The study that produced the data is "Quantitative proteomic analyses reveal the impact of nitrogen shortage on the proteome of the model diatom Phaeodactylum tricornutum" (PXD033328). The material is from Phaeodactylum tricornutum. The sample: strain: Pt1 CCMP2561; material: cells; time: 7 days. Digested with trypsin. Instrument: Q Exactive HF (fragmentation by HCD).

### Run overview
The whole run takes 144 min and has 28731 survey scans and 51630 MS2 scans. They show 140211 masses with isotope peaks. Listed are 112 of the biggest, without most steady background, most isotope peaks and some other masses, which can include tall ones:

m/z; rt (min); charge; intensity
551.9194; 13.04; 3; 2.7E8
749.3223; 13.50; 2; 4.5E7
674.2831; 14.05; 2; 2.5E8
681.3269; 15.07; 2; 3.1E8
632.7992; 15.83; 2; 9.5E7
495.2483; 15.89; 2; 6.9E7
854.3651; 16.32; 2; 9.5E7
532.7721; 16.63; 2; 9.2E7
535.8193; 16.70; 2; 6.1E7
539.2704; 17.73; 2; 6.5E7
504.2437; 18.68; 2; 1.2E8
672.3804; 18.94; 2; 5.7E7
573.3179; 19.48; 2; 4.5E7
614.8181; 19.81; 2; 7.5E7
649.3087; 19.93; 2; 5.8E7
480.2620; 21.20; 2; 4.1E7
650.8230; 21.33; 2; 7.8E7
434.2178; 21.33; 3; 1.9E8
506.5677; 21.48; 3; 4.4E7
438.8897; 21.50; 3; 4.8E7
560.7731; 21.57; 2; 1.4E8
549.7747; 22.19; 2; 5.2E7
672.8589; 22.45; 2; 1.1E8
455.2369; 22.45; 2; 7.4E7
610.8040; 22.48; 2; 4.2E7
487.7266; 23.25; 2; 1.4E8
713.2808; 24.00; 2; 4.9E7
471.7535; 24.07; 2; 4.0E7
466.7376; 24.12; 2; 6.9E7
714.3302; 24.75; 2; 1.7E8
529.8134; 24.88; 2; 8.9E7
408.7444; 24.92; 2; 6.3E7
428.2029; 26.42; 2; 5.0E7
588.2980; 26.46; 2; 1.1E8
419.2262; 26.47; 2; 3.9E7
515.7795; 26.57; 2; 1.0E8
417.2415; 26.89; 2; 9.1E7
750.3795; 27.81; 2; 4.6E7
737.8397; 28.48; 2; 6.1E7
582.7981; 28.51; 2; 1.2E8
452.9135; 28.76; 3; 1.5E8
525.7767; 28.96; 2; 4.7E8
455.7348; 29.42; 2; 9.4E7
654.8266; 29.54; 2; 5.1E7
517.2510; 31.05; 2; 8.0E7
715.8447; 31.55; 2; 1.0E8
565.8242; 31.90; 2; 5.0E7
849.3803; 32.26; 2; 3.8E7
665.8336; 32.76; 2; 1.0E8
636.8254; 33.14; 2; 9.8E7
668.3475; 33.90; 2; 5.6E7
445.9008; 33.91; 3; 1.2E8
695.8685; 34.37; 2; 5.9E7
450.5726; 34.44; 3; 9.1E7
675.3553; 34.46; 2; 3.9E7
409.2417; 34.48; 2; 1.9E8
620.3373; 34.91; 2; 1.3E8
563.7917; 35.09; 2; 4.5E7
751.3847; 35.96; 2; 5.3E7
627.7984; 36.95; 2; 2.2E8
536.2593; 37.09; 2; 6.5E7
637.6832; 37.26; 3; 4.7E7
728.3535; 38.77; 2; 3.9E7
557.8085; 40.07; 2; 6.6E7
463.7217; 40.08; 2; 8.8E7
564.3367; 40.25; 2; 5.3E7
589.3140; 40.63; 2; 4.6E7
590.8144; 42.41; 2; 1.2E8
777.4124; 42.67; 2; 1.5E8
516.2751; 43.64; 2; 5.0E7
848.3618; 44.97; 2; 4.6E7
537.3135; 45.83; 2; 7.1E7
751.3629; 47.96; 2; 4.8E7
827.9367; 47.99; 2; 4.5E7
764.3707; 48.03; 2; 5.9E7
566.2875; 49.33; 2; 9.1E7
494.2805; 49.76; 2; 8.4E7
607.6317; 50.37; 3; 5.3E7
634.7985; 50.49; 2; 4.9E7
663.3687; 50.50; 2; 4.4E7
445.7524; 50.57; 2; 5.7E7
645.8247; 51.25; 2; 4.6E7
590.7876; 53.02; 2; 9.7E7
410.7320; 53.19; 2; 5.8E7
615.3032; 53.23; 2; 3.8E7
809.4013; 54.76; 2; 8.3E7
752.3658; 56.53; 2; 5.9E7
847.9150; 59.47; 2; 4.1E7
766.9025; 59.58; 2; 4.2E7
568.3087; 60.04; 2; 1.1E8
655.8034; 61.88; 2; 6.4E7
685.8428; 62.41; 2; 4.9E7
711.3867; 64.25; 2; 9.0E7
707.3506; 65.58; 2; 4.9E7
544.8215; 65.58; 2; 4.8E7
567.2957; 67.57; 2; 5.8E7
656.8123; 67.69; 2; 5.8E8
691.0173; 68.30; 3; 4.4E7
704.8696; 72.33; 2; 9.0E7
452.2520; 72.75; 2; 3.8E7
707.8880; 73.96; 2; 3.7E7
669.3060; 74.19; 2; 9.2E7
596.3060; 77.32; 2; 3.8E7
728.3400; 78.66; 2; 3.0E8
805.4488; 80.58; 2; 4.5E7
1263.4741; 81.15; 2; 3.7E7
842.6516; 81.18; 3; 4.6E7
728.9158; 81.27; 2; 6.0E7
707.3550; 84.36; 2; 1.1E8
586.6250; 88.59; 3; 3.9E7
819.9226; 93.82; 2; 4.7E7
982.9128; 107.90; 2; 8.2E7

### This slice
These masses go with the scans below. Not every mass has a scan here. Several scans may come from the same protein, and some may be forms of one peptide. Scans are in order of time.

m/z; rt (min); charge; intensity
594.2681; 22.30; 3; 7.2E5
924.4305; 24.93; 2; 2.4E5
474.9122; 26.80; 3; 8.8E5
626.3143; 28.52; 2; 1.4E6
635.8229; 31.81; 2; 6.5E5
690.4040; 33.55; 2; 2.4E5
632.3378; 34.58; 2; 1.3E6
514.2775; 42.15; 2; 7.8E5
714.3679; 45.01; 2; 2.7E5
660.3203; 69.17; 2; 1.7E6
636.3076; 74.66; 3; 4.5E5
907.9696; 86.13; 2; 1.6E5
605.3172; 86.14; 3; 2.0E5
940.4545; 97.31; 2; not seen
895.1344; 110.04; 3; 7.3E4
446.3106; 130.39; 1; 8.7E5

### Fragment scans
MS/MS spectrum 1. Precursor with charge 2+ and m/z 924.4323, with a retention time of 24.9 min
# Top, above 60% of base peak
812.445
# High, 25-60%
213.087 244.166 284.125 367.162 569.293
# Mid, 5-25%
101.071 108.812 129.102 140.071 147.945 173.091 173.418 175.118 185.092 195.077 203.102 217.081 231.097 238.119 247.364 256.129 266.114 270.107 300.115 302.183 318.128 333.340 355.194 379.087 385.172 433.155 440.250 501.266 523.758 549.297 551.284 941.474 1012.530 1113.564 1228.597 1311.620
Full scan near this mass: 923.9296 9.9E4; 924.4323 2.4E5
Ranked matches:
#1 ETATDTDTAEPTLQEPK with an M+1 precursor (probable)
What each peak is: 812.45 y7, 569.29 PTLQE internal, 213.09 b2-H2O, 244.17 y2, 284.13 b3-H2O, 217.08 TD internal, 440.25 PTLQ internal, 1228.60 y11, 355.19 y3-H2O, 1012.53 y9, 1113.56 y10, 129.10 y1-H2O, 203.10 a2, 385.17 b4-H2O, 173.09 TA internal, 433.16 TDTD internal, 231.10 b2, 318.13 TDT internal, 501.27 y4, 101.07 Q immonium

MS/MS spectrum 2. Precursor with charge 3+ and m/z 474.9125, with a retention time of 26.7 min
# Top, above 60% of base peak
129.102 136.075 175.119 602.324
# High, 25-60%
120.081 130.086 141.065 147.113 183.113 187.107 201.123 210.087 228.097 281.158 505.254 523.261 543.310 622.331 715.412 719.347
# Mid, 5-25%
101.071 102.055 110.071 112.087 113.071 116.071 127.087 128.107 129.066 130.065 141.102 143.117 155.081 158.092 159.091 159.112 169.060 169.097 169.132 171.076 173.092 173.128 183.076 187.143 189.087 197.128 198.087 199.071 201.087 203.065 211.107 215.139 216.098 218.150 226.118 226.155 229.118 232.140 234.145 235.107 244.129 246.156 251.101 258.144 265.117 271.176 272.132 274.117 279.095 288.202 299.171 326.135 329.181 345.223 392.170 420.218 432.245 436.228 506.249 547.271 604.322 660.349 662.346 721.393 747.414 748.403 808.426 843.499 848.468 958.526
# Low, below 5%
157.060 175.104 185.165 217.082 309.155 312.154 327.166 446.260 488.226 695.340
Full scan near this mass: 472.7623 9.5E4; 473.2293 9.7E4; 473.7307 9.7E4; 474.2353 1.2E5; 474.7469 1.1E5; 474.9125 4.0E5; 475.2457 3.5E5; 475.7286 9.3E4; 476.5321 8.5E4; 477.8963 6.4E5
Ranked matches:
#1 VSDYDKLGAEAVR (secure)
What each peak is: 175.12 y1, 136.08 Y immonium, 602.32 y6, 715.41 y7, 187.11 b2, 159.11 a2, 158.09 y1-NH3, 102.06 E immonium, 169.10 b2-H2O, 345.22 y3, 958.53 y9, 112.09 R-NH3 immonium, 843.50 y8
Further peaks fit a co-eluting peptide: EVDVLC(+57.02)GR, charge 2, m/z 474.23; its peaks: 229.12 b2, 232.14 y2, 392.17 y3, 505.25 y4, 604.32 y5, 719.35 y6

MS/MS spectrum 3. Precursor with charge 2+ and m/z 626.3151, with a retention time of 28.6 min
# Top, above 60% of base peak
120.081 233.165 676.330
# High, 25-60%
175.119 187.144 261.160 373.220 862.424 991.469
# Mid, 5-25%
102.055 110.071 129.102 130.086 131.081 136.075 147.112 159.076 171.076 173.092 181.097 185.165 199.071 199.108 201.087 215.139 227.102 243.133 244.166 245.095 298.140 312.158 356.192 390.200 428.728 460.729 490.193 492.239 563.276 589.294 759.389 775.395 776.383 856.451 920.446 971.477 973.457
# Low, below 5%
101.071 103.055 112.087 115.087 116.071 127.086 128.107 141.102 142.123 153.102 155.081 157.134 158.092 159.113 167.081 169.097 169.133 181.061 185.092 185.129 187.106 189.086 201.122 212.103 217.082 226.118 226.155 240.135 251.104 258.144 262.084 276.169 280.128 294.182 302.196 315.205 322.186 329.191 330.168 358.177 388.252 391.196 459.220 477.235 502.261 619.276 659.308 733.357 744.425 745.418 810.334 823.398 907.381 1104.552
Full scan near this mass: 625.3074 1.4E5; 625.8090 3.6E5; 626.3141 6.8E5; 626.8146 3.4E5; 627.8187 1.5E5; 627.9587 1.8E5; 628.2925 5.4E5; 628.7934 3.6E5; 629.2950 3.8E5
Ranked matches:
#1 FLESVSSEPTR (secure)
What each peak is: 120.08 F immonium, 233.17 a2, 676.33 y6, 991.47 y9, 862.42 y8, 175.12 y1, 261.16 b2, 373.22 y3, 356.19 y3-NH3, 775.40 y7, 215.14 LE-CO internal, 589.29 y5, 973.46 y9-H2O, 243.13 LE internal, 312.16 LES-H2O internal, 199.11 PT internal, 181.10 PT-H2O internal, 102.06 E immonium, 199.07 ES-H2O internal, 390.20 b3, 227.10 EP internal, 330.17 LES internal, 112.09 R-NH3 immonium, 459.22 b4-H2O, 159.11 SV-CO internal, 502.26 y4, 1104.55 y10, 477.24 b4, 217.08 ES internal, 169.10 SV-H2O internal, 158.09 y1-NH3, 276.17 y2, 187.11 SV internal, 189.09 ES-CO internal

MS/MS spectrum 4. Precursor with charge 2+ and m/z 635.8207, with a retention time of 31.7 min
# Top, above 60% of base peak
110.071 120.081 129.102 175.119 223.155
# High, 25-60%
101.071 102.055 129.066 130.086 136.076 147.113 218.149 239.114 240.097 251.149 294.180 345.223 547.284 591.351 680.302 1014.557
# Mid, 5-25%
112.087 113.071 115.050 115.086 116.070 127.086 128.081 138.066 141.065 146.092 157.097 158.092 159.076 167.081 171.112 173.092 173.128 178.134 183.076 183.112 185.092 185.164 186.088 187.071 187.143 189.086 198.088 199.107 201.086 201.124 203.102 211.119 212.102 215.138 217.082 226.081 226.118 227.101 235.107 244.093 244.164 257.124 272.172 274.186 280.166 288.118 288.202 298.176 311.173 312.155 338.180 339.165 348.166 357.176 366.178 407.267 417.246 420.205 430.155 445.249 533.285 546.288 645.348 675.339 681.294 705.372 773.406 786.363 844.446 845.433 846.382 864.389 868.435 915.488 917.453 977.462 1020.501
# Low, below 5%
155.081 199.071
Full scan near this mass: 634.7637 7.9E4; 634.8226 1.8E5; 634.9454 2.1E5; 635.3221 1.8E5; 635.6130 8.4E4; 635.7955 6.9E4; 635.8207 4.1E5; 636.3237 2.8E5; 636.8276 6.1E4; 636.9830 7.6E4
Ranked matches:
#1 HIDQADPSLFK (probable)
What each peak is: 110.07 H immonium, 223.16 a2, 120.08 F immonium, 129.10 y1-H2O, 591.35 y5, 147.11 y1, 101.07 Q immonium, 130.09 y1-NH3, 251.15 b2, 680.30 b6, 294.18 y2, 298.18 PSL internal, 846.38 b8-H2O, 338.18 a3, 366.18 b3, 280.17 PSL-H2O internal, 348.17 b3-H2O, 864.39 b8, 407.27 y3, 977.46 b9, 1020.50 y9, 357.18 IDQ internal, 430.16 DQAD internal, 445.25 PSLF internal

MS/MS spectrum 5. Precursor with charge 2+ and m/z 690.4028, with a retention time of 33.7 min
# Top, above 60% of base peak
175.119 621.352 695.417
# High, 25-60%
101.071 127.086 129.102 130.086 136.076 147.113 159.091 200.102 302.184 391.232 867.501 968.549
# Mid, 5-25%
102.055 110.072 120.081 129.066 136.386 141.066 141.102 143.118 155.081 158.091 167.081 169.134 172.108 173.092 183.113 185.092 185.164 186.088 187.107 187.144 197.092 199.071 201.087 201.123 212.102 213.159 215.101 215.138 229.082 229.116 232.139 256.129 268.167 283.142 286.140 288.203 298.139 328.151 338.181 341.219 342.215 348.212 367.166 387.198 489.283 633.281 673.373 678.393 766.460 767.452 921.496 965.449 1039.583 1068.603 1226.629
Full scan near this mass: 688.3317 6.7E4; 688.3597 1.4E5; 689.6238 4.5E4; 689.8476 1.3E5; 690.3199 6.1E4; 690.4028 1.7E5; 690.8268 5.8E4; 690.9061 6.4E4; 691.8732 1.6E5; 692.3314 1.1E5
Ranked matches:
#1 LVQATTAPPIVNR (secure)
What each peak is: 695.42 y6, 175.12 y1, 968.55 y9, 867.50 y8, 101.07 Q immonium, 185.16 a2, 1039.58 y10, 158.09 y1-NH3, 678.39 y6-NH3, 766.46 y7, 341.22 b3, 213.16 b2, 348.21 y6++

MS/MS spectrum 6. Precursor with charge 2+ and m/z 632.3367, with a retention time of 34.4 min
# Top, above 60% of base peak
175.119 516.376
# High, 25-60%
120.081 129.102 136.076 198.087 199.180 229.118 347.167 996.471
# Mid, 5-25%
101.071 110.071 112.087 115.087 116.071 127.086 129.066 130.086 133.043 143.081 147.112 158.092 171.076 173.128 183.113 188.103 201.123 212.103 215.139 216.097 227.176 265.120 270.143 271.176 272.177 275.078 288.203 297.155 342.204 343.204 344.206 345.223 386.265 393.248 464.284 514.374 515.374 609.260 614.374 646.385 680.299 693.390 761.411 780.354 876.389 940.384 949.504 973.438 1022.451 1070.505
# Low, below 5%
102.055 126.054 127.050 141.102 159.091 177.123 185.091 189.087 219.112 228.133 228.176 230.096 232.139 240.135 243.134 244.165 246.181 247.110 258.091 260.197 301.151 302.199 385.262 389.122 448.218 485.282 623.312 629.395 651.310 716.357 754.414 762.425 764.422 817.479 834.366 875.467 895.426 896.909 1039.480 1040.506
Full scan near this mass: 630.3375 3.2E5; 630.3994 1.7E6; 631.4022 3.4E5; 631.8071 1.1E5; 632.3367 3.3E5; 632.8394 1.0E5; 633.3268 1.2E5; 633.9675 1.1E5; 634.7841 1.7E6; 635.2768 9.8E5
Ranked matches:
#1 NTVGQATQAFVK (secure)
What each peak is: 129.10 y1-H2O, 120.08 F immonium, 198.09 b2-H2O, 147.11 y1, 216.10 b2, 949.50 y9, 188.10 a2, 130.09 y1-NH3, 297.16 b3-H2O, 464.28 y4, 393.25 y3, 101.07 Q immonium, 693.39 y6, 764.42 y7, 246.18 y2

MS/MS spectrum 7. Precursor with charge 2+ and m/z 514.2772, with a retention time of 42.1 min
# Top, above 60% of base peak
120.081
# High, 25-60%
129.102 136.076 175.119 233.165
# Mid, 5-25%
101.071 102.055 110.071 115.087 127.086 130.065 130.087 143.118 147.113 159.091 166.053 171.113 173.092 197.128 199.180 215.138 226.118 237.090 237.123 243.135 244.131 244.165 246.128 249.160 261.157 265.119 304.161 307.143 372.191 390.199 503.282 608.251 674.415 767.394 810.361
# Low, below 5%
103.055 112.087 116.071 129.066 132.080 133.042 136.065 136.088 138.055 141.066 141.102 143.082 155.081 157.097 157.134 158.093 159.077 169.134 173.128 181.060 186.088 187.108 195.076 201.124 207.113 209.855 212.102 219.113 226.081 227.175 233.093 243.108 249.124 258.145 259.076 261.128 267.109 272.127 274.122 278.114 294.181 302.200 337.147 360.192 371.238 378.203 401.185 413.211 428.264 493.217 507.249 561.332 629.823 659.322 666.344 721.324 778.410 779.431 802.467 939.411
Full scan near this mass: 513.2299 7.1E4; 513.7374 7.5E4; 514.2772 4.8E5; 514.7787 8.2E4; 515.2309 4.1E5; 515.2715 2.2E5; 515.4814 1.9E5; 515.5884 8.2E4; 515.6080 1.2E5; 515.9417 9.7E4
Ranked matches:
#1 FLTYIENK (secure)
What each peak is: 120.08 F immonium, 136.08 Y immonium, 129.10 y1-H2O, 233.17 a2, 261.16 b2, 147.11 y1, 372.19 y3-H2O, 503.28 y4, 130.09 y1-NH3, 767.39 b6, 102.06 E immonium, 244.13 y2-NH3, 390.20 y3, 243.14 y4-H2O++, 360.19 LTY-H2O internal, 666.34 y5, 378.20 LTY internal

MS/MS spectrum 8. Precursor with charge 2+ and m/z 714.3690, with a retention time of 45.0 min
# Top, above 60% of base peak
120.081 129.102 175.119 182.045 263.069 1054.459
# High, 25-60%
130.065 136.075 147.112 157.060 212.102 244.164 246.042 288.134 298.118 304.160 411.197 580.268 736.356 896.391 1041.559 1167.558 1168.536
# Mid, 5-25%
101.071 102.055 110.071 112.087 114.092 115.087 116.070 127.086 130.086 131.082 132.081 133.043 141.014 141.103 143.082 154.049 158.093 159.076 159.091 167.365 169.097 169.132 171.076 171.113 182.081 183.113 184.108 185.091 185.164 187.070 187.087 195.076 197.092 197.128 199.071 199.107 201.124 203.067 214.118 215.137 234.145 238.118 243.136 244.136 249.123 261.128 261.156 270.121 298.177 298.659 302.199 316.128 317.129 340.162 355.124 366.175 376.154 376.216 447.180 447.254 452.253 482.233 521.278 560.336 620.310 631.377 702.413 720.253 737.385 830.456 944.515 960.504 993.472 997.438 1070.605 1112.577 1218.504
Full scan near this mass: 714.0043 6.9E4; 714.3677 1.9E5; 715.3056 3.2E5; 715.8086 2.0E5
Ranked matches:
#1 EWAPNQAALAAASK (secure)
What each peak is: 129.10 y1-H2O, 288.13 a2, 147.11 y1, 1041.56 y11, 298.12 b2-H2O, 447.25 y5, 631.38 y7, 944.52 y10, 101.07 Q immonium, 702.41 y8, 130.09 y1-NH3, 102.06 a1, 560.34 y6, 376.22 y4, 234.15 y2, 316.13 b2, 159.09 W immonium, 521.28 y11++
Further peaks fit a co-eluting peptide: DM(+15.99)LGTC(+57.02)GVFEER, charge 2, m/z 715.31; its peaks: 175.12 y1, 263.07 b2, 304.16 y2, 376.15 b3, 580.27 y4, 736.36 y6, 896.39 y7, 997.44 y8, 1054.46 y9

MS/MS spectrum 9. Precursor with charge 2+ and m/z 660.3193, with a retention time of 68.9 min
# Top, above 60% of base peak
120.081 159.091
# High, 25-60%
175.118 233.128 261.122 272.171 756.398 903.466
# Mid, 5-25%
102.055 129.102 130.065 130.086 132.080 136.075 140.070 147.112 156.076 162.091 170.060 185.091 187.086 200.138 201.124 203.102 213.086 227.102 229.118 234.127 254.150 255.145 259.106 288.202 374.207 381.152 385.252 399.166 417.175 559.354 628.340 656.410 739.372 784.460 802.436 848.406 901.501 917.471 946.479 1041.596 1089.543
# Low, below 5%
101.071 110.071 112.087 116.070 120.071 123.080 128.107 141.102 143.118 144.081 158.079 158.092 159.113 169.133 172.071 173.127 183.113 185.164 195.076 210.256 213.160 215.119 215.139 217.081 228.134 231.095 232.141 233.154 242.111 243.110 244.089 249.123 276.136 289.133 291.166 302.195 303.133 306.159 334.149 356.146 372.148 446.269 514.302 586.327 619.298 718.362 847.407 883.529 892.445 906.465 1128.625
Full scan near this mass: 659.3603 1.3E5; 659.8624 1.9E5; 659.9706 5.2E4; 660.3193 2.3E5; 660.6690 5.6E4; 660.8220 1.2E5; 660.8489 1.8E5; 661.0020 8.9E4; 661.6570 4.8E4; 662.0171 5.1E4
Ranked matches:
#1 ETWFQNELPR (secure)
What each peak is: 159.09 W immonium, 120.08 F immonium, 903.47 y7, 756.40 y6, 175.12 y1, 272.17 y2, 628.34 y5, 385.25 y3, 1089.54 y8, 255.15 y2-NH3, 739.37 y6-NH3, 399.17 b3-H2O, 417.18 b3, 102.06 a1, 213.09 b2-H2O, 203.10 a2, 101.07 Q immonium, 243.11 QN internal, 158.09 y1-NH3, 306.16 y5-NH3++, 514.30 y4, 372.15 QNE internal, 231.10 b2, 112.09 R-NH3 immonium

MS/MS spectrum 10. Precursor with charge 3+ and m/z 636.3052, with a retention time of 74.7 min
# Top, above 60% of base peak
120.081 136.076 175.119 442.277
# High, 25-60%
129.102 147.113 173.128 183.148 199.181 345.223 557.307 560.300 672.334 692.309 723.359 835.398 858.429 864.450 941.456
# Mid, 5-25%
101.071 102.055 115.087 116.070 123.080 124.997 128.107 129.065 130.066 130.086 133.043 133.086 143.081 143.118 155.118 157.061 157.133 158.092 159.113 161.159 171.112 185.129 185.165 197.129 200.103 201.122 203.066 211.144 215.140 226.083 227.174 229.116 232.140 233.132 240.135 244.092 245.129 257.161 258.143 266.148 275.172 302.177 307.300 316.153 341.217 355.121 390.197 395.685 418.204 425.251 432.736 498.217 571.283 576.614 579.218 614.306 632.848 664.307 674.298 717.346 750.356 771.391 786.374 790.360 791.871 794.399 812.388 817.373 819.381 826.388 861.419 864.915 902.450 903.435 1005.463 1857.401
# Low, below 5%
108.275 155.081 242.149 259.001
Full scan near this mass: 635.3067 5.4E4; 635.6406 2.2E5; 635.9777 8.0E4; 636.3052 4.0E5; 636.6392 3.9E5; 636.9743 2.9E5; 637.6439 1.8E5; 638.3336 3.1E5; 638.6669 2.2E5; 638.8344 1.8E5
Ranked matches:
#1 TPYGC(+57.02)LPIM(+15.99)SVDDGPLR (secure)
What each peak is: 442.28 y4, 136.08 Y immonium, 175.12 y1, 692.31 b6, 672.33 y6, 858.43 y8, 557.31 y5, 674.30 b6-H2O, 579.22 b5, 903.44 y16++, 158.09 y1-NH3, 171.11 a2, 771.39 y7, 133.04 C(cam) immonium, 1005.46 y9, 902.45 b8, 425.25 y4-NH3

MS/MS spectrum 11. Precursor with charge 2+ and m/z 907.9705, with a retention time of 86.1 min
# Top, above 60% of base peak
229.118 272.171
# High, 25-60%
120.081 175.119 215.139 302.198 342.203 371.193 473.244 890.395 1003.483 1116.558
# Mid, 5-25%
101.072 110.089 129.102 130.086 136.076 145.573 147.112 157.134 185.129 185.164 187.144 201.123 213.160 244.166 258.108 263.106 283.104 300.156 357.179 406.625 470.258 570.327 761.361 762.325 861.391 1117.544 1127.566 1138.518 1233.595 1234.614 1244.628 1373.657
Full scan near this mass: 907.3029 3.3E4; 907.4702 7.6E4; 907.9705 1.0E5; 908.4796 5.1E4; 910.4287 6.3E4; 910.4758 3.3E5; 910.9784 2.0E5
Ranked matches:
#1 VELVEQLIESSNPSNR with an M+1 precursor (secure)
What each peak is: 229.12 b2, 175.12 y1, 342.20 b3, 1003.48 y9, 473.24 y4, 371.19 EQL internal, 890.40 y8, 1116.56 y10, 201.12 a2, 1373.66 y12, 101.07 Q immonium, 470.26 LVEQ internal, 761.36 y7, 1244.63 y11, 357.18 VEQ internal

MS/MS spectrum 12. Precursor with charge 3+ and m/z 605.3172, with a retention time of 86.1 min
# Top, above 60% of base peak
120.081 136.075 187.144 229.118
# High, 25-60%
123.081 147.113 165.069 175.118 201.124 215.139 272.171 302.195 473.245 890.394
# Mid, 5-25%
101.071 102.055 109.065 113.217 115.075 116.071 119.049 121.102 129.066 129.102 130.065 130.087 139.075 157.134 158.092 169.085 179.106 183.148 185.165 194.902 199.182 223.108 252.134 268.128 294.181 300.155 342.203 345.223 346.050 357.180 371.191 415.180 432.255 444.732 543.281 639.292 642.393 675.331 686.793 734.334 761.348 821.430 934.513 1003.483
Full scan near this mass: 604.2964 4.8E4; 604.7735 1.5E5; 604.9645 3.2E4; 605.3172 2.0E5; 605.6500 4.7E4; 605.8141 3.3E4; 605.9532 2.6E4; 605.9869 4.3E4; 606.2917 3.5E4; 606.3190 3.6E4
Ranked matches:
#1 VELVEQLIESSNPSNR (probable)
What each peak is: 229.12 b2, 473.25 y4, 890.39 y8, 201.12 a2, 175.12 y1, 761.35 y7, 101.07 Q immonium, 342.20 b3, 102.06 E immonium, 1003.48 y9, 371.19 EQL internal, 158.09 y1-NH3

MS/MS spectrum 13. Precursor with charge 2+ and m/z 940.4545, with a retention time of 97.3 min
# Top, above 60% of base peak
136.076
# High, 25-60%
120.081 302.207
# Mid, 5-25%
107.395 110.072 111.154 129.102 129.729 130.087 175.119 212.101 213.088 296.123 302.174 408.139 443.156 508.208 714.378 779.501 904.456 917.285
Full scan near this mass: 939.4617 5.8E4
Ranked matches: unassigned

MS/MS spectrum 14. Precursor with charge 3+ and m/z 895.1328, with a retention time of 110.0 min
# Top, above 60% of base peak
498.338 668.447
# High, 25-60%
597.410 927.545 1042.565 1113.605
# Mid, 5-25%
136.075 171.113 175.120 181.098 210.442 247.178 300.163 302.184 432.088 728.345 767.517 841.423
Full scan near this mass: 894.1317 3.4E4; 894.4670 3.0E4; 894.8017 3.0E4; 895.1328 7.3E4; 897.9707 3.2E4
Ranked matches:
#1 LEGNQWLAGGETPTIADC(+57.02)VAVPILR with an M+3 precursor (probable)
What each peak is: 498.34 y4, 668.45 y6, 597.41 y5, 1113.61 y10, 927.55 y8, 1042.57 y9, 175.12 y1, 767.52 y7, 728.35 b6, 841.42 b7, 171.11 VA internal

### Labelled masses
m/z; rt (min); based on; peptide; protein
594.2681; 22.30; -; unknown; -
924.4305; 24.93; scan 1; ETATDTDTAEPTLQEPK with an M+1 precursor; Uncharacterized protein (A0A8J9TE48)
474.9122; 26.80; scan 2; VSDYDKLGAEAVR; Uncharacterized protein (A0A8J9X423)
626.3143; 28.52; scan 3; FLESVSSEPTR; Uncharacterized protein (A0A8J9SDU9)
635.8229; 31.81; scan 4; HIDQADPSLFK; Uncharacterized protein (A0A8J9SDU9)
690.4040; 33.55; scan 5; LVQATTAPPIVNR; Uncharacterized protein (A0A8J9TE48)
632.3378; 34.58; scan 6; NTVGQATQAFVK; Uncharacterized protein (A0A8J9X423)
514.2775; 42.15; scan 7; FLTYIENK; Glutathione S-transferase (A0A8J9XAF6)
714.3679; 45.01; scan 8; EWAPNQAALAAASK; Uncharacterized protein (A0A8J9TE48)
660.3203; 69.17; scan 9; ETWFQNELPR; Glutathione S-transferase (A0A8J9XAF6)
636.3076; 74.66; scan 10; TPYGC(+57.02)LPIM(+15.99)SVDDGPLR; Glutathione S-transferase (A0A8J9XAF6)
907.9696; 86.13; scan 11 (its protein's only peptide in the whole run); VELVEQLIESSNPSNR with an M+1 precursor; Uncharacterized protein (A0A8J9T541) (rests on one peptide)
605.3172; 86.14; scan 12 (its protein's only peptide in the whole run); VELVEQLIESSNPSNR; Uncharacterized protein (A0A8J9T541) (rests on one peptide)
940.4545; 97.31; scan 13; unknown; -
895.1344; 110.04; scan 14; LEGNQWLAGGETPTIADC(+57.02)VAVPILR with an M+3 precursor; Glutathione S-transferase (A0A8J9XAF6)
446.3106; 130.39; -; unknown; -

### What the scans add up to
- Scans 1, 5 and 8: 3 peptides of Uncharacterized protein (PTTT1_LOCUS46643, A0A8J9TE48). These scans cover residues 45-57, 316-332 and 545-558 of its 726 residues.
- Scans 2 and 6: 2 peptides of Uncharacterized protein (PTTT1_LOCUS31949, A0A8J9X423). These scans cover residues 71-83 and 258-269 of its 316 residues.
- Scans 3 and 4: 2 peptides of Uncharacterized protein (PTTT1_LOCUS46445, A0A8J9SDU9). These scans cover residues 187-197 and 464-474 of its 767 residues.
- Scans 7, 9, 10 and 14: 4 peptides of Glutathione S-transferase (PTTT1_LOCUS40471, A0A8J9XAF6). These scans cover residues 49-65 and 140-182 of its 225 residues.